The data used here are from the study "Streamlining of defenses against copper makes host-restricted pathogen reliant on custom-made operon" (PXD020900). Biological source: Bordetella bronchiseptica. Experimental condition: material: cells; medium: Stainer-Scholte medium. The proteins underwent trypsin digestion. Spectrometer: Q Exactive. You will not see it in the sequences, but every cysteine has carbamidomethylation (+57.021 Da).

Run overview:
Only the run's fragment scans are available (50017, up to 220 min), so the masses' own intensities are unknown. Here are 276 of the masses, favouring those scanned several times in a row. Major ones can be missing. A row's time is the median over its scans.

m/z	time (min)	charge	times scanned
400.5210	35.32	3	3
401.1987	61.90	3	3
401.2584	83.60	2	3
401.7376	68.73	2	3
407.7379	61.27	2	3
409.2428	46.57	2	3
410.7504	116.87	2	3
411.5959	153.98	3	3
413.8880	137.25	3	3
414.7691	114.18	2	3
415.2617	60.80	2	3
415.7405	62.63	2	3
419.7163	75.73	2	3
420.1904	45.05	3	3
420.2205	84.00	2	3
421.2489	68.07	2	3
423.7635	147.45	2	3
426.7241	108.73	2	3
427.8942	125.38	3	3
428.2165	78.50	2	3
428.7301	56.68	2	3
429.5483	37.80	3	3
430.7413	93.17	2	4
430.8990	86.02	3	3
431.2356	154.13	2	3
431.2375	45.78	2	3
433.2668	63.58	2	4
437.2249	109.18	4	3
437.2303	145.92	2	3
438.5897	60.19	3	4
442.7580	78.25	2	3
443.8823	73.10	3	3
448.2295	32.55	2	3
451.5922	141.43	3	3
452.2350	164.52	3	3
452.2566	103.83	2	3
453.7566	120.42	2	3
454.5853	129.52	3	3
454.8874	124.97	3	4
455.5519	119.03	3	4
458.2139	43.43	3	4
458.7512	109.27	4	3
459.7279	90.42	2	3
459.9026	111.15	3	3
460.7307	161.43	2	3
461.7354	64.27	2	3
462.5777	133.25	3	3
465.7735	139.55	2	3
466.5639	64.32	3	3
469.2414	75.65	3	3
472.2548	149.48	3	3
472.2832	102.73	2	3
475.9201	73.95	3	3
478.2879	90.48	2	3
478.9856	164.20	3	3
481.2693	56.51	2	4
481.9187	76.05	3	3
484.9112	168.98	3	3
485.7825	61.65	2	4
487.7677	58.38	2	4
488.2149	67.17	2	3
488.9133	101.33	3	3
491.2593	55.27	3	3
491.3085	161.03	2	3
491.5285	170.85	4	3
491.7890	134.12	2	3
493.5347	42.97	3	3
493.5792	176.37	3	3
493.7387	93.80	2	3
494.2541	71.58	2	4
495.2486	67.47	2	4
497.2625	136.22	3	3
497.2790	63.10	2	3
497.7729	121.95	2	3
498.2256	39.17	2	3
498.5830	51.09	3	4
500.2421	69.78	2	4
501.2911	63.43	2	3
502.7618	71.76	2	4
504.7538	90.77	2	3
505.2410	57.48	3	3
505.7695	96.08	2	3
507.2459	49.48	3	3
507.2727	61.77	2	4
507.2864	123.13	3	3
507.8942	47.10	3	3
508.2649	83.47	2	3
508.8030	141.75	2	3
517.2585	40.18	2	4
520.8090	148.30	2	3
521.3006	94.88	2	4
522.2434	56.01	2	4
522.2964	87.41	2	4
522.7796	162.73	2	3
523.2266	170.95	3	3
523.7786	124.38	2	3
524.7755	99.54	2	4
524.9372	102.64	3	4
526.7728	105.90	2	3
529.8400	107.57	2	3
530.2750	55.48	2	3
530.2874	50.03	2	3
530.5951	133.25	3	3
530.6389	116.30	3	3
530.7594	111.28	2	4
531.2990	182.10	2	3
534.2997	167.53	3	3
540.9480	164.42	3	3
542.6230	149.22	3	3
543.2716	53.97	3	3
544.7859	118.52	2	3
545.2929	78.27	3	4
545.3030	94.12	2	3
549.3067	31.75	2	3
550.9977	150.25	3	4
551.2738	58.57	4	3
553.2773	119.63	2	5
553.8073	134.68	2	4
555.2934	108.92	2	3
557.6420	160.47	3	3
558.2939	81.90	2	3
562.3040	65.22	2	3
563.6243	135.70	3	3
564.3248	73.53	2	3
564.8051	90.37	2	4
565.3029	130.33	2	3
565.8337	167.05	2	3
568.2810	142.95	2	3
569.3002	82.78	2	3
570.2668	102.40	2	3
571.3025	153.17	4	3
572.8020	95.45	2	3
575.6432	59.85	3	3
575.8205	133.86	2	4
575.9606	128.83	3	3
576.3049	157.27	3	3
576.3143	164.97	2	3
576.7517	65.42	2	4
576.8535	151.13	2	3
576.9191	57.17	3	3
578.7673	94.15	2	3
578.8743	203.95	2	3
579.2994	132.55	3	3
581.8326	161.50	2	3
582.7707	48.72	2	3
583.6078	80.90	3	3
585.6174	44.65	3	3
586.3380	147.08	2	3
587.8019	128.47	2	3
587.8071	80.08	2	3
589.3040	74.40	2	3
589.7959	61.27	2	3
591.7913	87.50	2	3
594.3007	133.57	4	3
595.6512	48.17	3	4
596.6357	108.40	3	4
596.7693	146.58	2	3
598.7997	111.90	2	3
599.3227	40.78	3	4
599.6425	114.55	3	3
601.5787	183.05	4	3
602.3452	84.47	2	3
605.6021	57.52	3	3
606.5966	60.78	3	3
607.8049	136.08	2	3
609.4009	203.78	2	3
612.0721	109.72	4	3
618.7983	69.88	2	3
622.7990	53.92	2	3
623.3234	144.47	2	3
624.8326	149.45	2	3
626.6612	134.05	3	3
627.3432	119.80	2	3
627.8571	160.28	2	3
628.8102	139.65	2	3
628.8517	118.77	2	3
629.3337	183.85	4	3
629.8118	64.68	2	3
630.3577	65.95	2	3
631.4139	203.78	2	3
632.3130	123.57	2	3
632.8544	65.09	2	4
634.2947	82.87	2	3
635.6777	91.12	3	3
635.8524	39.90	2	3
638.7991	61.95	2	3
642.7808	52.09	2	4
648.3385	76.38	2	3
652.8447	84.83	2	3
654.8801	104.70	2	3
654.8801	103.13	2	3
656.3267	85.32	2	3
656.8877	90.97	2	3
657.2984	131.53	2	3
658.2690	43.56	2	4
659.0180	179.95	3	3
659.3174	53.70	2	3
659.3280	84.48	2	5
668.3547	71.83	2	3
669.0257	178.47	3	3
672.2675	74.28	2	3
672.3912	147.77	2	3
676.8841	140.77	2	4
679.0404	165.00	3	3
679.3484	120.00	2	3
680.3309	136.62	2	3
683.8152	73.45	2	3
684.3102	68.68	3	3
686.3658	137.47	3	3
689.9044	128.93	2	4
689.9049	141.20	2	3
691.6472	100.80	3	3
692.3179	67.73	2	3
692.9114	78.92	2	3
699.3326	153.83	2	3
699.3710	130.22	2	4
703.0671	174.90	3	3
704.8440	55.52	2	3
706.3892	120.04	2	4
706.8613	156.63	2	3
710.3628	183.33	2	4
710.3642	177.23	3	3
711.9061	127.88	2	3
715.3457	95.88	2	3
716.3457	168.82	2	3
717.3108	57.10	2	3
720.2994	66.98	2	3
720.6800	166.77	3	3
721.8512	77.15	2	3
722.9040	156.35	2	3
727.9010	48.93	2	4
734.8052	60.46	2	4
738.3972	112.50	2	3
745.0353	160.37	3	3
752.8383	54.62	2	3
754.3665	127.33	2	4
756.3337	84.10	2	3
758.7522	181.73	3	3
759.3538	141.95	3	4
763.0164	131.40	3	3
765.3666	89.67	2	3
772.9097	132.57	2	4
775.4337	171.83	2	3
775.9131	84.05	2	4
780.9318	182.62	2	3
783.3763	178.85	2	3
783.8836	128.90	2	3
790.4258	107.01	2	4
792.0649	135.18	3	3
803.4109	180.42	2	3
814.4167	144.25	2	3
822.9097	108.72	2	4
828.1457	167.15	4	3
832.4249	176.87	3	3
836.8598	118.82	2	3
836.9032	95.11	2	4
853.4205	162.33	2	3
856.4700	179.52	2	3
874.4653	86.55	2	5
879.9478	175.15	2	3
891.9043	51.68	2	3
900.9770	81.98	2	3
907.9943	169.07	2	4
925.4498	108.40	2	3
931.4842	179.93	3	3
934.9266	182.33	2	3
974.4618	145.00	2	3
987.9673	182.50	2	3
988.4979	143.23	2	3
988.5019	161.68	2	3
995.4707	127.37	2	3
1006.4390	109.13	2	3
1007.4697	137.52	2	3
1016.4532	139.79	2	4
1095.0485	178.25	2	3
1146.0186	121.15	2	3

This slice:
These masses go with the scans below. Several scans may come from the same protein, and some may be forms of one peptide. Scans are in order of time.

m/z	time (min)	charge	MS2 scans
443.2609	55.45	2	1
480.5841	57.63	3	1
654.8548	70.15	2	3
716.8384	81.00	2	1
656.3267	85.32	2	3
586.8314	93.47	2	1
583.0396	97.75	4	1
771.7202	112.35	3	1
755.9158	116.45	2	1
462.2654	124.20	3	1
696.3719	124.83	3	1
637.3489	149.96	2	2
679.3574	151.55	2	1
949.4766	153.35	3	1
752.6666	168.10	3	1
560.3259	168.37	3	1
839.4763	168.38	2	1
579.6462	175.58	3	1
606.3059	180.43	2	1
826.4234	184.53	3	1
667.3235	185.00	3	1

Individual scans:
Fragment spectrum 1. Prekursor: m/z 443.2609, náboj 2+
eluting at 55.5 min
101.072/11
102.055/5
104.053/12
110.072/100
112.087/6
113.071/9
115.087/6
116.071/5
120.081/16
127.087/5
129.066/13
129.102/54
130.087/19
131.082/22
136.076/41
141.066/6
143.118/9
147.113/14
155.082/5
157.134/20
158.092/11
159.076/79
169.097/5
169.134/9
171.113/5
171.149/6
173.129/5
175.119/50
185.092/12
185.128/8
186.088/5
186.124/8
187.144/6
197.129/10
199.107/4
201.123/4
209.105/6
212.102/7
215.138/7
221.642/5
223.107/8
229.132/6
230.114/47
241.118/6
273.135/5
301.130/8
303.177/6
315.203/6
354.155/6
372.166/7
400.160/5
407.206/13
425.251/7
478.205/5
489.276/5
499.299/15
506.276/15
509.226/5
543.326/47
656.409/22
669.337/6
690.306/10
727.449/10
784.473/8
Top candidate: TGAITPVAR, 99%
Fragment annotation: 159.08: b2; 175.12: y1; 543.33: y5; 230.11: b3; 656.41: y6; 131.08: a2; 158.09: y1-NH3; 727.45: y7; 784.47: y8; 425.25: y4-NH3; 212.10: b3-H2O; 141.07: b2-H2O; 112.09: imm(R-NH3); 229.13: y2-NH3; 221.64: y4 2+

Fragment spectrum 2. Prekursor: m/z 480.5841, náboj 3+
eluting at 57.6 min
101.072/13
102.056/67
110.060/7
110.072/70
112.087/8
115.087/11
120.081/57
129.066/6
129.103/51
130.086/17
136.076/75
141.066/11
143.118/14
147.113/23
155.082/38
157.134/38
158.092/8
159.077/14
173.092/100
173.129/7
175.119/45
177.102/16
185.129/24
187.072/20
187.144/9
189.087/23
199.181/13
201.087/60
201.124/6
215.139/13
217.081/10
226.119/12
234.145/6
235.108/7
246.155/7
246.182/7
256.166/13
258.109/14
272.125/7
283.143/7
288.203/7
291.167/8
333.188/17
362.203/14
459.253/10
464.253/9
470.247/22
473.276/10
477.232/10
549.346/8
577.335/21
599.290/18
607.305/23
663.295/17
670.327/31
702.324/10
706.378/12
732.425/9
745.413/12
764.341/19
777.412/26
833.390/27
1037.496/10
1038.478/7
Top candidate: KTAYLVTGEDAGSK, 99%
Fragment annotation: 173.09: y4-NH3 2+; 136.08: imm(Y); 102.06: imm(E); 129.10: y1-H2O; 147.11: y1; 577.34: b5; 764.34: y8; 663.30: y7; 130.09: y1-NH3; 362.20: y4; 477.23: y5; 464.25: b4; 291.17: y3; 234.15: y2
Another precursor seems to contribute: ALAVTTTER [z=2] - 175.12: y1; 185.13: b2; 256.17: b3; 607.31: y5; 706.38: y6; 777.41: y7

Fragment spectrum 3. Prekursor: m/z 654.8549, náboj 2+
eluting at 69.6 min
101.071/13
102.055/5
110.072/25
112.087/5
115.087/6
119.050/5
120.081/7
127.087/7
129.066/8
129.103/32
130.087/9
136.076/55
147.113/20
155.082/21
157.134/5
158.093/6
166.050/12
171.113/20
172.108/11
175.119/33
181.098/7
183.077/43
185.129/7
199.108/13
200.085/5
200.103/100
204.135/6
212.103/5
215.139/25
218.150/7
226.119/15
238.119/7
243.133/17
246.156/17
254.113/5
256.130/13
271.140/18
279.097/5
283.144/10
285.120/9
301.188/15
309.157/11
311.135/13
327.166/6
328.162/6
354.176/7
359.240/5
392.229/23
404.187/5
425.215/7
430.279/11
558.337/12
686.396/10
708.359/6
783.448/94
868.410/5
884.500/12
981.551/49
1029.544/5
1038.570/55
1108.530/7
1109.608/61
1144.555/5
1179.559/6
Top candidate: AQAGPTPQQAIAR, 99%
Fragment annotation: 200.10: b2; 783.45: y7; 1109.61: y11; 1038.57: y10; 981.55: y9; 183.08: b2-NH3; 175.12: y1; 392.23: y7 2+; 155.08: internal GP; 171.11: internal PT-CO; 271.14: b3; 246.16: y2; 226.12: internal PQ; 311.14: b4-NH3; 101.07: imm(Q); 256.13: internal GPT; 199.11: internal PT; 884.50: y8; 558.34: y5; 172.11: a2; 430.28: y4; 309.16: internal TPQ-H2O; 686.40: y6; 129.07: internal AG; 354.18: internal PQQ; 181.10: internal PT-H2O; 425.22: b5; 238.12: internal GPT-H2O; 127.09: internal GP-CO; 185.13: internal AI; 328.16: b4; 327.17: internal TPQ; 158.09: y1-NH3; 112.09: imm(R-NH3); 254.11: b3-NH3; 157.13: internal AI-CO; 359.24: y3

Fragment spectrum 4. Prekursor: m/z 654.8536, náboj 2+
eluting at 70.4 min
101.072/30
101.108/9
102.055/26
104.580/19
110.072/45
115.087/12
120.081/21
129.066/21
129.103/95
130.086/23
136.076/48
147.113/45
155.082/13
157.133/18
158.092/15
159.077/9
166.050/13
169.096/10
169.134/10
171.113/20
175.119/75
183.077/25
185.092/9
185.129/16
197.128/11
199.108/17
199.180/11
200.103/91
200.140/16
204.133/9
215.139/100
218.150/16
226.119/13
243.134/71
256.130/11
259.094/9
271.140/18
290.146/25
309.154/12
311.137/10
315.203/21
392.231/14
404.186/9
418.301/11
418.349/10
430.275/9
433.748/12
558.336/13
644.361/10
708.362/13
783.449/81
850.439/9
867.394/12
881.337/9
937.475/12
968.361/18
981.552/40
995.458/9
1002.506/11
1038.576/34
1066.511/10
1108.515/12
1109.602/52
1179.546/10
Same precursor as scan 3. Shared peaks include scan 3's y1, y4, y5, y7, y7 2+, y9, y10 and y11.
Top candidate: AQAGPTPQQAIAR, 99%
Fragment annotation: 200.10: b2; 783.45: y7; 175.12: y1; 1109.60: y11; 981.55: y9; 1038.58: y10; 101.07: imm(Q); 183.08: b2-NH3; 271.14: b3; 158.09: y1-NH3; 392.23: y7 2+; 558.34: y5; 226.12: internal AGP; 433.75: y8-H2O 2+; 256.13: internal GPT; 311.14: b4-NH3; 430.28: y4

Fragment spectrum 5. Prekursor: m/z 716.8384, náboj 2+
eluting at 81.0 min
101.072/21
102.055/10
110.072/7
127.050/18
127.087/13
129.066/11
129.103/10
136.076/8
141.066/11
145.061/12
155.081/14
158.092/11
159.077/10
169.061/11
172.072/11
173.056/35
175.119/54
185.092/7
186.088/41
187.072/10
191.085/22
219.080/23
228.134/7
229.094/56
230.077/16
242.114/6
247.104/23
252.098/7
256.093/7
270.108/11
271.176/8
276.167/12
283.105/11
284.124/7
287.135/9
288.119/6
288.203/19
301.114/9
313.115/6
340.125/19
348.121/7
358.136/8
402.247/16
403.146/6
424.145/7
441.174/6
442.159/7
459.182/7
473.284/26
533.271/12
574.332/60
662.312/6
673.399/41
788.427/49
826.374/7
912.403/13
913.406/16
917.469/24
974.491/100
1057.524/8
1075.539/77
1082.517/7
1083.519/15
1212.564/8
Top candidate: GDGQTGEDVTANIR, 99%
Fragment annotation: 974.49: y9; 1075.54: y10; 574.33: y5; 175.12: y1; 788.43: y7; 673.40: y6; 186.09: internal GQ; 173.06: b2; 473.28: y4; 917.47: y8; 101.07: imm(Q); 340.13: b4-H2O; 288.20: y2; 230.08: b3; 402.25: y3; 145.06: a2; 158.09: y1-NH3; 141.07: internal TG-H2O; 270.11: internal TGE-H2O; 169.06: internal GE-H2O; 187.07: internal GE; 102.06: imm(E); 159.08: internal TG; 287.14: internal GQT; 301.11: internal DGQ; 271.18: y2-NH3; 1057.52: y10-H2O; 358.14: b4; 442.16: b5-NH3; 459.18: b5; 228.13: internal NI; 288.12: internal TGE; 441.17: b5-H2O; 403.15: internal TGED
Another precursor seems to contribute: M(ox)AEGLSYEGAETR [z=2] - 219.08: b2; 276.17: y2; 348.12: b3; 533.27: y5; 662.31: y6; 912.40: y8; 1082.52: y10

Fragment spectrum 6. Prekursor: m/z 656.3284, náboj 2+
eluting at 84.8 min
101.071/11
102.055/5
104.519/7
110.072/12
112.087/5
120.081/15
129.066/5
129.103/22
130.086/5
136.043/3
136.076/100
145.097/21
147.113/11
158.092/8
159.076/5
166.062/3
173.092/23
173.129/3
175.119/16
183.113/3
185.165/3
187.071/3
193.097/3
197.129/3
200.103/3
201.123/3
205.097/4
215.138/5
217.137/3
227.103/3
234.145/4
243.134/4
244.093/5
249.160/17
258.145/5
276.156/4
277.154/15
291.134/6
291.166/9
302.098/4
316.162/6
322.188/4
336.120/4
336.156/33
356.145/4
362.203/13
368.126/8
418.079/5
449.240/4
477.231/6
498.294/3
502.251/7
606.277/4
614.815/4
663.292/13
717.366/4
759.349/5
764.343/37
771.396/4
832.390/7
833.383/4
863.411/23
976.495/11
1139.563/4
Against scan 2, this peptide measures about 128.09 Da lighter. The peaks in common include scan 2's y1, y2, y3, y4, y5, y7 and y8. Moved by the same mass: scan 2's b4 to 336.16 (b3 here), b5 to 449.24 (b4 here).
Top candidate: TAYLVTGEDAGSK, 99%
Fragment annotation: 136.08: imm(Y); 764.34: y8; 336.16: b3; 173.09: b2; 863.41: y9; 129.10: y1-H2O; 145.10: a2; 249.16: internal YL-CO; 277.15: internal YL; 663.29: y7; 362.20: y4; 147.11: y1; 101.07: internal AG-CO; 976.50: y10; 291.17: y3; 477.23: y5; 129.07: internal AG; 102.06: imm(E); 130.09: y1-NH3; 159.08: internal TG; 258.15: internal VTG; 244.09: internal DAG; 449.24: b4; 302.10: internal GED; 606.28: y6; 1139.56: y11; 234.15: y2; 183.11: internal VT-H2O; 187.07: internal GE; 201.12: internal VT; 173.13: internal VT-CO

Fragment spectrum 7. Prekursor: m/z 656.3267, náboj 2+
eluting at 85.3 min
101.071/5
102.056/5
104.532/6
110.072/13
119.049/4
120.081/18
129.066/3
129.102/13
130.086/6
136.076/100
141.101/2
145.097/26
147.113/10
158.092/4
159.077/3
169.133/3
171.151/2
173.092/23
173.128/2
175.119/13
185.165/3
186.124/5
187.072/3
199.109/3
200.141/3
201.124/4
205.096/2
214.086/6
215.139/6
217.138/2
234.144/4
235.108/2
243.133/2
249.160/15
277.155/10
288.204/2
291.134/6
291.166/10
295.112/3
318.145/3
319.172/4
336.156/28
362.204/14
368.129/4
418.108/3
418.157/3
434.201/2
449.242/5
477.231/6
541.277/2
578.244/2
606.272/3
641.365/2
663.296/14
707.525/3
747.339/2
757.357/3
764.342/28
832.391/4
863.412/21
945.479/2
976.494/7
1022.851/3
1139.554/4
Same precursor as scan 6. The peaks in common include scan 6's y4, y5, y6, y7, y8, y9, y10 and y11.
Top candidate: TAYLVTGEDAGSK, 99%
Fragment annotation: 136.08: imm(Y); 336.16: b3; 764.34: y8; 145.10: a2; 173.09: b2; 863.41: y9; 249.16: internal YL-CO; 362.20: y4; 663.30: y7; 129.10: y1-H2O; 291.17: y3; 147.11: y1; 277.16: internal YL; 976.49: y10; 130.09: y1-NH3; 477.23: y5; 101.07: internal AG-CO; 102.06: imm(E); 449.24: b4; 201.12: internal VT; 1139.55: y11; 234.14: y2; 159.08: internal TG; 606.27: y6; 318.15: b3-H2O; 129.07: internal AG; 187.07: internal GE; 173.13: internal VT-CO; 235.11: internal AY

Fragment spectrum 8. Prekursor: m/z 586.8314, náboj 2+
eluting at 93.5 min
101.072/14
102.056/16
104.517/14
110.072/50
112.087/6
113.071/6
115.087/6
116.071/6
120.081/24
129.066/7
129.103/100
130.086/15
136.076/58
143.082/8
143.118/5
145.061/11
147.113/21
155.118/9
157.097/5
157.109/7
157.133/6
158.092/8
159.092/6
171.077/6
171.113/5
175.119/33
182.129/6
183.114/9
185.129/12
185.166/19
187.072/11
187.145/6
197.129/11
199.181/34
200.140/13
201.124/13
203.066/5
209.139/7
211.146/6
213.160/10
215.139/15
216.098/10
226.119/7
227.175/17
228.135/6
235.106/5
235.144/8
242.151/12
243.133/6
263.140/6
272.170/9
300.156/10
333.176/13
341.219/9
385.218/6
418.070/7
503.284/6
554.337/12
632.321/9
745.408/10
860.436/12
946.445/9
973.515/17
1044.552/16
Top candidate: KALDIEGLGEK, 99%
Fragment annotation: 129.10: y1-H2O; 147.11: y1; 973.52: y9; 102.06: imm(E); 1044.55: y10; 130.09: y1-NH3; 200.14: b2; 333.18: y3; 860.44: y8; 745.41: y7; 183.11: b2-NH3; 632.32: y6; 182.13: b2-H2O; 503.28: y5

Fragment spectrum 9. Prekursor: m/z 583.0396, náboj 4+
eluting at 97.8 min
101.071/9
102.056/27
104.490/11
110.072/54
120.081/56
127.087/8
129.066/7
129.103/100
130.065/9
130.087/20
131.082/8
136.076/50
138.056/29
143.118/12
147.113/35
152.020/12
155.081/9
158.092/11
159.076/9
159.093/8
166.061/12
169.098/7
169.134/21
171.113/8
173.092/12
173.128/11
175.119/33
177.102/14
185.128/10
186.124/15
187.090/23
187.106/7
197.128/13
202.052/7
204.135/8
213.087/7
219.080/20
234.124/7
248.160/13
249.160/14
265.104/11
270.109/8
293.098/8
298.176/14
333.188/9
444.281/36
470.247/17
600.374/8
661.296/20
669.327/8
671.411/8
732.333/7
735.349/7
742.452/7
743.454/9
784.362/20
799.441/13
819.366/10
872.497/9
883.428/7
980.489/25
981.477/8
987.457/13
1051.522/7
Top candidate: YREPDASIVERPAM(ox)LDHASR, 90%
Fragment annotation: 110.07: imm(H); 136.08: imm(Y); 175.12: y1; 102.06: imm(E); 661.30: b5; 470.25: y4; 158.09: y1-NH3; 819.37: b7; 333.19: y3; 732.33: b6

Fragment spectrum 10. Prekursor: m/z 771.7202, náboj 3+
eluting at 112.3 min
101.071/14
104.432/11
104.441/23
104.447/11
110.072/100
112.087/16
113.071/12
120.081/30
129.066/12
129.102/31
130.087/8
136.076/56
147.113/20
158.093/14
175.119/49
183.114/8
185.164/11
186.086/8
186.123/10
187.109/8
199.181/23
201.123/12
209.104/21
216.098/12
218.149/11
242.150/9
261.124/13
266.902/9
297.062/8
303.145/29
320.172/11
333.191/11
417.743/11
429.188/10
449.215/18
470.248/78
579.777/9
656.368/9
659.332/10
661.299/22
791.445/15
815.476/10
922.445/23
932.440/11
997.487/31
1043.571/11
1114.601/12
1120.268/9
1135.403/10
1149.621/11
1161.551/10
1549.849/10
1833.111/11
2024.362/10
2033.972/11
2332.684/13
Against scan 9, this peptide measures about 15.99 Da lighter. The peaks in common include that scan's b5, y1, y3 and y4.
Top candidate: YREPDASIVERPAMLDHASR, 90%
Fragment annotation: 110.07: imm(H); 470.25: y4; 136.08: imm(Y); 175.12: y1; 997.49: y9; 303.15: b2-NH3; 922.45: b16 2+; 661.30: b5; 209.10: internal HA; 449.22: b3; 112.09: imm(R-NH3); 158.09: y1-NH3; 201.12: internal SI; 932.44: b8; 320.17: b2; 333.19: y3; 2033.97: b18-H2O; 183.11: internal SI-H2O

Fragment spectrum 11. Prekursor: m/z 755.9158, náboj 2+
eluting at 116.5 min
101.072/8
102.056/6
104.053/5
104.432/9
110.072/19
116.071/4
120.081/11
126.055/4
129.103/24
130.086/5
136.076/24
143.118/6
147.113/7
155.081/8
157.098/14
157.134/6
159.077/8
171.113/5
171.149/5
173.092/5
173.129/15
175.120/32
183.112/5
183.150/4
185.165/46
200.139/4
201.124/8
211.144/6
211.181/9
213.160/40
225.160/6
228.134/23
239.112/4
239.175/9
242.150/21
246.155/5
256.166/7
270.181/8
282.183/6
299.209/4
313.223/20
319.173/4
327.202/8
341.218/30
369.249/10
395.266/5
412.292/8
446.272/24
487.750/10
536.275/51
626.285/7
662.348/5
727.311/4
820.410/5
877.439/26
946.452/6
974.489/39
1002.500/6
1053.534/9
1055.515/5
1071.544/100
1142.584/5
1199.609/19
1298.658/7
Top candidate: LVVGAPPGGTTDTVAR, 99%
Fragment annotation: 1071.54: y11; 536.28: y11 2+; 185.17: a2; 213.16: b2; 974.49: y10; 175.12: y1; 877.44: y9; 446.27: y4; 129.10: internal VG-CO; 228.13: internal VGA; 1199.61: y13; 173.13: internal TV-CO; 157.10: internal VG; 487.75: y10 2+; 369.25: b4; 1053.53: y11-H2O; 201.12: internal TV; 155.08: internal PG; 159.08: internal GT; 327.20: internal VVGA; 256.17: internal VVG; 1298.66: y14; 143.12: internal VA-CO; 171.11: internal VA; 183.11: internal TV-H2O; 662.35: y6; 820.41: y8; 1142.58: y12; 246.16: y2

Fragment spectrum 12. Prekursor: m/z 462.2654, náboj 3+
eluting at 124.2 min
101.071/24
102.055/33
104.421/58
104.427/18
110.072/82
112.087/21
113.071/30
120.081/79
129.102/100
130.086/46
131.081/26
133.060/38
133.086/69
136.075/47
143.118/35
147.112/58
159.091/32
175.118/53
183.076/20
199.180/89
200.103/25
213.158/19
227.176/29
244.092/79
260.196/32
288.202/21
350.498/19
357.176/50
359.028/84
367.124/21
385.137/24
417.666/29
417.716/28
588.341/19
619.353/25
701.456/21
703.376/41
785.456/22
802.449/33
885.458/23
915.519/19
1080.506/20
Top candidate: LIDQLVDADRVK, 98%
Fragment annotation: 129.10: y1-H2O; 199.18: a2; 147.11: y1; 357.18: internal IDQ; 130.09: y1-NH3; 703.38: y6; 802.45: y7; 227.18: b2; 101.07: imm(Q); 112.09: imm(R-NH3); 915.52: y8; 588.34: y5

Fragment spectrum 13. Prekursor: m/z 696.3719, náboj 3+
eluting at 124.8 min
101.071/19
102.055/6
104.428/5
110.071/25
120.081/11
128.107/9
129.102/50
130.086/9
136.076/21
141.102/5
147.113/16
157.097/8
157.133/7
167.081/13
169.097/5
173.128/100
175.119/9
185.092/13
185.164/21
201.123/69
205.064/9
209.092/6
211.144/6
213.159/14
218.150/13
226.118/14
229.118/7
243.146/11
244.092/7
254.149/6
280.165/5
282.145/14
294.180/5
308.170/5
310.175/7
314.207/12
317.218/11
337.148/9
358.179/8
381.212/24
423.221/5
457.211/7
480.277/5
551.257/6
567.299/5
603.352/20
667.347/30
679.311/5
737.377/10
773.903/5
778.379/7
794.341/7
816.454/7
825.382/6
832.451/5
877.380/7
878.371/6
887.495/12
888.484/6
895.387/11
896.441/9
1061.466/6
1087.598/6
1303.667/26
Top candidate: TVLVENKPGAGGNIAADYVAK, 90%
Fragment annotation: 173.13: a2; 201.12: b2; 129.10: y1-H2O; 1303.67: y14; 136.08: imm(Y); 147.11: y1; 226.12: internal PGA; 218.15: y2; 314.21: b3; 317.22: y3; 737.38: y7; 130.09: y1-NH3; 102.06: imm(E); 480.28: y4; 832.45: y8-H2O
Another precursor seems to contribute: LGHNEQDTPSLTQPLM(ox)YK [z=3] - 308.17: b3; 310.18: y2; 457.21: y3; 551.26: b5; 667.35: y5; 679.31: b6; 794.34: b7; 895.39: b8

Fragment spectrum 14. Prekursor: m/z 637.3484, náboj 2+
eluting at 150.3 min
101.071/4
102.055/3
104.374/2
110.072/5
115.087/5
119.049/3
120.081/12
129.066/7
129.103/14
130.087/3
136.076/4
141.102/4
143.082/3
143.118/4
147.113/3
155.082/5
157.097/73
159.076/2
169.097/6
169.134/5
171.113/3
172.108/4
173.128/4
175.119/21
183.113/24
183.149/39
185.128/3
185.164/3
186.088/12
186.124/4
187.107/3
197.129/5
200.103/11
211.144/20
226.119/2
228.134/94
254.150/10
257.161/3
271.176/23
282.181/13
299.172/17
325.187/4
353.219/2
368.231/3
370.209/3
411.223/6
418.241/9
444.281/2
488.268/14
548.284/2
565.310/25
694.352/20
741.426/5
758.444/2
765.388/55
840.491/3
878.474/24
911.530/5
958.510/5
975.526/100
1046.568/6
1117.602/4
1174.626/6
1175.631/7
Top candidate: VGAAPLAEFGSVR, 99%
Fragment annotation: 975.53: y9; 228.13: b3; 157.10: b2; 765.39: y7; 183.15: internal PL-CO; 565.31: y5; 878.47: y8; 271.18: a4; 175.12: y1; 211.14: internal PL; 694.35: y6; 299.17: b4; 129.10: a2; 488.27: y9 2+; 282.18: internal APL; 120.08: imm(F); 200.10: internal GAA; 418.24: y4; 129.07: internal GA; 1175.63: y12 iso1; 1174.63: y12; 411.22: internal PLAE; 169.10: internal AP; 1046.57: y10; 115.09: internal AA-CO; 141.10: internal AP-CO; 101.07: internal GA-CO; 1117.60: y11; 185.13: internal LA; 143.08: internal AA; 102.06: imm(E); 257.16: y2-NH3; 187.11: internal SV; 353.22: internal AAPL; 548.28: y5-NH3

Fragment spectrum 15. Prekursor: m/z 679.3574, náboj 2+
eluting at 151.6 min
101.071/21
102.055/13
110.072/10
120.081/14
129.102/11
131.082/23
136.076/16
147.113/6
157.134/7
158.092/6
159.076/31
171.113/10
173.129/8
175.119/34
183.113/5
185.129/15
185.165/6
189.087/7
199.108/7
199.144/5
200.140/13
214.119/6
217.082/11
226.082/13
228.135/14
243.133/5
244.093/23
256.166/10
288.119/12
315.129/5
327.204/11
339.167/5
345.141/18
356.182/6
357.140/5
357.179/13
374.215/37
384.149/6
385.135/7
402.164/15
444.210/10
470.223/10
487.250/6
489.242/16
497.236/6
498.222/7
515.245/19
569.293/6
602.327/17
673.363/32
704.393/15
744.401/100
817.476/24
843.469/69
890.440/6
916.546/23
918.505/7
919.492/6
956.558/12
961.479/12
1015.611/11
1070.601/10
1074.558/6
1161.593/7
Top candidate: SAENLVAAIDQAR, 99%
Fragment annotation: 744.40: y7; 843.47: y8; 374.22: y3; 175.12: y1; 673.36: y6; 159.08: b2; 131.08: a2; 244.09: internal EN; 101.07: imm(Q); 515.25: b5; 602.33: y5; 489.24: y4; 402.16: b4; 185.13: internal AI; 228.14: internal NL; 226.08: internal EN-H2O; 102.06: imm(E); 200.14: internal NL-CO; 357.18: internal ENL; 288.12: b3; 956.56: y9; 327.20: internal NLV; 256.17: internal AAI; 171.11: internal VA; 1070.60: y10; 498.22: b5-NH3; 157.13: internal AI-CO; 385.14: b4-NH3; 384.15: b4-H2O; 158.09: y1-NH3; 497.24: b5-H2O; 487.25: a5; 339.17: internal ENL-H2O; 315.13: internal AEN
Another precursor seems to contribute: TPSLAECIALER [z=2] - 199.11: b2; 890.44: y7; 961.48: y8; 1074.56: y9; 1161.59: y10

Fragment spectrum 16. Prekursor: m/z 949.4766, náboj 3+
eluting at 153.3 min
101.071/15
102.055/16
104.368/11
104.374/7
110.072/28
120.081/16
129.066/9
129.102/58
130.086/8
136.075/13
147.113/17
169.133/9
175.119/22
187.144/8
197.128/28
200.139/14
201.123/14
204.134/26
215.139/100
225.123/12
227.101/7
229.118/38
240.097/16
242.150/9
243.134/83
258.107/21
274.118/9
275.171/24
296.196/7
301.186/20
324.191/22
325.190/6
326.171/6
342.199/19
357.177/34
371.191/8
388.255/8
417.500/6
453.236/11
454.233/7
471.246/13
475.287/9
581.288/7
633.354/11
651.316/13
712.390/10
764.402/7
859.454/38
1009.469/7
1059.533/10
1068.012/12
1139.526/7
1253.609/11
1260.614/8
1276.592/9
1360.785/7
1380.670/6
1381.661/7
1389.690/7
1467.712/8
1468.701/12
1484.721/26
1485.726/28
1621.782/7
Top candidate: EIVEQLTQQGVHPQAEAEPEGTSLAGK, 99%
Fragment annotation: 215.14: a2; 243.13: b2; 129.10: y1-H2O; 229.12: internal VE; 859.45: y9; 357.18: internal VEQ; 1485.73: y15 iso1; 110.07: imm(H); 204.13: y2; 1484.72: y15; 275.17: y3; 324.19: b3-H2O; 258.11: internal EQ; 342.20: b3; 147.11: y1; 102.06: a1; 240.10: internal EQ-H2O; 101.07: imm(Q); 201.12: internal SL; 471.25: b4; 1068.01: y21 2+; 225.12: b2-H2O; 633.35: y7; 453.24: b4-H2O; 1059.53: y11; 712.39: b6; 475.29: y5; 129.07: internal AG; 242.15: internal QL; 388.26: y4; 371.19: internal EQL; 130.09: y1-NH3; 227.10: internal EP; 581.29: b5-H2O; 1621.78: y16

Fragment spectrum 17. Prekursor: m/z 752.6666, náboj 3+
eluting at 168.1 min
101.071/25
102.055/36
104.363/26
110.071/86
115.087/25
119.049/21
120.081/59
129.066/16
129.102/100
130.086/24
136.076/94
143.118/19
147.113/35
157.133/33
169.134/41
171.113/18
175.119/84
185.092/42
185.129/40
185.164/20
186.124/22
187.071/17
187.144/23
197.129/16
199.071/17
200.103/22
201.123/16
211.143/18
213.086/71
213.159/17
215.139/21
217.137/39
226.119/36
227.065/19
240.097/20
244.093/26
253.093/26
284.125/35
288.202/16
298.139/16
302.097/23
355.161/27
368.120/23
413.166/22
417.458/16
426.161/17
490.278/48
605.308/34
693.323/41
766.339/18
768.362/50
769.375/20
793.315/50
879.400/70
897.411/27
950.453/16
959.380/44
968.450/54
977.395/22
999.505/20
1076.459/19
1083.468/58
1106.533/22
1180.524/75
Top candidate: YYVHDDPSVPDAEYDALMR, 99%
Fragment annotation: 136.08: imm(Y); 110.07: imm(H); 175.12: y1; 1180.52: y10; 879.40: y7-H2O; 1083.47: y9; 968.45: y8; 793.32: b6; 768.36: y6; 490.28: y4; 959.38: b8-H2O; 102.06: imm(E); 284.13: internal PDA; 605.31: y5; 897.41: y7; 368.12: internal HDD; 413.17: internal PDAE; 977.40: b8; 1076.46: b9; 950.45: y8-H2O

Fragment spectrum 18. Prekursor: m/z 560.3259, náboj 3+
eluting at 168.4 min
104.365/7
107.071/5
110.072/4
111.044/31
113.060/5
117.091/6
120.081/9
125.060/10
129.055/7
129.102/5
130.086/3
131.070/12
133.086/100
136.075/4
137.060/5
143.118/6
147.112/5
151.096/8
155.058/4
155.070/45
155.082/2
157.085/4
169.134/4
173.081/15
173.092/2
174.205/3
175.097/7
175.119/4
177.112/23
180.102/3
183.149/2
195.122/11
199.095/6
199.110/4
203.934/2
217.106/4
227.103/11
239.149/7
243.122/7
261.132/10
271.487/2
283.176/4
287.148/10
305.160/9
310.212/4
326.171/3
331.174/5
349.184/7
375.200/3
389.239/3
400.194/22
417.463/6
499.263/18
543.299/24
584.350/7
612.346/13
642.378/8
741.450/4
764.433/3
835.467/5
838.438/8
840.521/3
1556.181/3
Top candidate: RAGDVIPEVVGPVLEK isolated at M+1, 99%
Fragment annotation: 400.19: b4; 499.26: b5; 612.35: b6; 195.12: y3 2+; 838.44: b8; 642.38: y6; 584.35: a6; 129.10: y1-H2O; 147.11: y1; 741.45: y7; 840.52: y8; 389.24: y3; 130.09: y1-NH3

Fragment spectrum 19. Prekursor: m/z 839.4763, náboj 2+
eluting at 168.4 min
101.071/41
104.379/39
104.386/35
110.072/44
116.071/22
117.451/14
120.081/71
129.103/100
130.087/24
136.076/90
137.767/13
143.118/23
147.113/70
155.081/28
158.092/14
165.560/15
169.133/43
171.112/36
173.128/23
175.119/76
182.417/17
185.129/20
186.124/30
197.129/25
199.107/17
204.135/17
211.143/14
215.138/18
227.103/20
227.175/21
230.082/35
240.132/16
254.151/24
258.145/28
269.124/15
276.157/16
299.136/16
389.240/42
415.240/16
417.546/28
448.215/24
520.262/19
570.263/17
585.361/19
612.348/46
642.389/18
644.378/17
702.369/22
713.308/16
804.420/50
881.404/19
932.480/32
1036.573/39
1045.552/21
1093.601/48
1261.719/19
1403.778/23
Top candidate: RAGDVIPEVVGPVLEK, 90%
Fragment annotation: 129.10: y1-H2O; 147.11: y1; 1093.60: b11; 612.35: b6; 389.24: y3; 1036.57: b10; 258.15: y2-H2O; 130.09: y1-NH3; 254.15: internal VGP; 585.36: y5; 642.39: y6; 276.16: y2

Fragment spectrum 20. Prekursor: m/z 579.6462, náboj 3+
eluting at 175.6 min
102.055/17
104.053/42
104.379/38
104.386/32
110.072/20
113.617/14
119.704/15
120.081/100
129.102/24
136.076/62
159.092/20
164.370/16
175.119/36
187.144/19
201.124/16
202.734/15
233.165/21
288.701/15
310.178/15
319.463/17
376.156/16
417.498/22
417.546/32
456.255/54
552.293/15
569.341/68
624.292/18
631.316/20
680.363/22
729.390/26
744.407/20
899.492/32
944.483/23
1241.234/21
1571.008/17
Top candidate: LRADLPYDIDGVVYK, 90%
Fragment annotation: 569.34: b5; 136.08: imm(Y); 456.26: b4; 129.10: y1-H2O; 944.48: b8; 680.36: y6; 310.18: y2

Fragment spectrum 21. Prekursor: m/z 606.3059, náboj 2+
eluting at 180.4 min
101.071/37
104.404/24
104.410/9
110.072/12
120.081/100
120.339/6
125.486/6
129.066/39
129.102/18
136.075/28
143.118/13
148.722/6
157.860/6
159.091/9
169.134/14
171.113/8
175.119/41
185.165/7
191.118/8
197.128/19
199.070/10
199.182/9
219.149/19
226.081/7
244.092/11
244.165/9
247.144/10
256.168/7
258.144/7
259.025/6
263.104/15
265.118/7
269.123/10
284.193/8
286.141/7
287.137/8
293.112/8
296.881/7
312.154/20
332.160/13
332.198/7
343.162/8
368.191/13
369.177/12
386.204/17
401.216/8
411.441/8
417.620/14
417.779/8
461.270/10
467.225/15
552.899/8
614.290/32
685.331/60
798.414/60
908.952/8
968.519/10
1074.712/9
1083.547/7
Top candidate: GADGLLAFYER, 99%
Fragment annotation: 120.08: imm(F); 685.33: y5; 798.41: y6; 175.12: y1; 129.07: b2; 101.07: a2; 614.29: y4; 136.08: imm(Y); 467.23: y3; 143.12: internal GL-CO; 244.09: b3; 968.52: y8; 171.11: internal GL; 293.11: internal YE; 287.14: y2-NH3; 1083.55: y9; 265.12: internal YE-CO; 286.14: internal DGL; 332.20: internal LAF; 226.08: b3-H2O

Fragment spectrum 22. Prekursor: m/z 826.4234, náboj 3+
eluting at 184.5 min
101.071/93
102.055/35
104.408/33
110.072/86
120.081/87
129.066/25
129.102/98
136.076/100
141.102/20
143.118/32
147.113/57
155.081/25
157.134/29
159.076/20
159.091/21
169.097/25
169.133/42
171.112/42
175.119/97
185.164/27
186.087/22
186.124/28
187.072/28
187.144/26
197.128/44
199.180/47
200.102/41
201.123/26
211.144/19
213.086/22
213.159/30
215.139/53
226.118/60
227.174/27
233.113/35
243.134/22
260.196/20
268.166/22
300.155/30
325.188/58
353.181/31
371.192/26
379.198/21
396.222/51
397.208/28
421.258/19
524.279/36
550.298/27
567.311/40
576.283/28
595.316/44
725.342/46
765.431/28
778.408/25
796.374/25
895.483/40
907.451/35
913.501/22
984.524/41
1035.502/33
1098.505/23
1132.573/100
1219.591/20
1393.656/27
Top candidate: KLLEGEAATAVSSSPQELDEFVR isolated at M+1, 99%
Fragment annotation: 1132.57: y9; 175.12: y1; 101.07: imm(Q); 120.08: imm(F); 169.13: b3-H2O 2+; 984.52: b10; 895.48: b9-H2O; 102.06: imm(E); 907.45: y7; 1035.50: y8; 353.18: internal QEL-H2O; 300.16: internal LEG; 550.30: y4; 1393.66: y12; 371.19: internal QEL; 778.41: y6; 913.50: b9; 1219.59: y10; 421.26: y3

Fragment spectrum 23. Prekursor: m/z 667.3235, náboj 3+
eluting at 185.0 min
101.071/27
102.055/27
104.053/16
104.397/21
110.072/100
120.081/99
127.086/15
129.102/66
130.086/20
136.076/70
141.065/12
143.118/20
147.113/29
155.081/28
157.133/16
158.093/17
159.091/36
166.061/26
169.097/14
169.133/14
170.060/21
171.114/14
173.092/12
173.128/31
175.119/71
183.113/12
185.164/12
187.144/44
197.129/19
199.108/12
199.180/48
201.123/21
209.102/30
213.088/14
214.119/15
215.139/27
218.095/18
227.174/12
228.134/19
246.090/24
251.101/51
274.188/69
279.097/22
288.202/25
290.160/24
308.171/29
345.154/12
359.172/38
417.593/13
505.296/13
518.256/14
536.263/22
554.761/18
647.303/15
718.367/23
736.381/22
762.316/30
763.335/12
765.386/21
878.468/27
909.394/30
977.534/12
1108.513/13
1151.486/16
Top candidate: HAVPMLSLGNAFDEEDVR, 99%
Fragment annotation: 110.07: imm(H); 120.08: imm(F); 175.12: y1; 274.19: y2; 209.10: b2; 909.39: y7; 308.17: b3; 102.06: imm(E); 290.16: b3-H2O; 718.37: b7-H2O; 536.26: b5; 736.38: b7; 158.09: y1-NH3; 1151.49: y10; 104.05: imm(M); 647.30: y5; 518.26: y4

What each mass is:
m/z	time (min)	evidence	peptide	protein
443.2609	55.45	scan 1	TGAITPVAR	ligA
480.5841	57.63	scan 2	KTAYLVTGEDAGSK	ligA
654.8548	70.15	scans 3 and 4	AQAGPTPQQAIAR	ligA
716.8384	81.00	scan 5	GDGQTGEDVTANIR	ligA
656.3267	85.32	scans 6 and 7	TAYLVTGEDAGSK	ligA
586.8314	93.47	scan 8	KALDIEGLGEK	ligA
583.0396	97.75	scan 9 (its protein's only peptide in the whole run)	YREPDASIVERPAM(ox)LDHASR	L-lactate permease (A0ABR4RGD5) (rests on one peptide)
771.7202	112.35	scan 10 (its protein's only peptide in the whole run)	YREPDASIVERPAMLDHASR	L-lactate permease (A0ABR4RGD5) (rests on one peptide)
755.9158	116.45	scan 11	LVVGAPPGGTTDTVAR	Tripartite tricarboxylate transporter family receptor (A0ABR4RBI3)
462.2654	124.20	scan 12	LIDQLVDADRVK	ligA
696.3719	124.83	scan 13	TVLVENKPGAGGNIAADYVAK	Tripartite tricarboxylate transporter family receptor (A0ABR4RBI3)
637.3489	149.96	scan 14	VGAAPLAEFGSVR	ligA
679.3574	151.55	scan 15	SAENLVAAIDQAR	ligA
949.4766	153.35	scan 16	EIVEQLTQQGVHPQAEAEPEGTSLAGK	ligA
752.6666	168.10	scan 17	YYVHDDPSVPDAEYDALMR	ligA
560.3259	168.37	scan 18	RAGDVIPEVVGPVLEK isolated at M+1	ligA
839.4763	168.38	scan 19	RAGDVIPEVVGPVLEK	ligA
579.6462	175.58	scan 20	LRADLPYDIDGVVYK	ligA
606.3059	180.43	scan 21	GADGLLAFYER	ligA
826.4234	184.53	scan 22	KLLEGEAATAVSSSPQELDEFVR isolated at M+1	Tripartite tricarboxylate transporter family receptor (A0ABR4RBI3)
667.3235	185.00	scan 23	HAVPMLSLGNAFDEEDVR	ligA

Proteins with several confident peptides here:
- Scans 1, 2, 3, 4, 5, 6, 7, 8, 12, 14, 15, 16, 17, 18, 19, 20, 21 and 23: 15 peptides of DNA ligase (ligA, Q7WCJ7). These scans cover residues 2-14, 26-44, 66-96, 147-160, 291-301, 305-319, 363-371, 408-423, 476-498, 521-533, 600-626 and 660-673 of its 696 residues.
- Scans 11, 13 and 22: 3 peptides of Tripartite tricarboxylate transporter family receptor (L490_3904, A0ABR4RBI3). These scans cover residues 33-48, 61-81 and 281-303 of its 321 residues.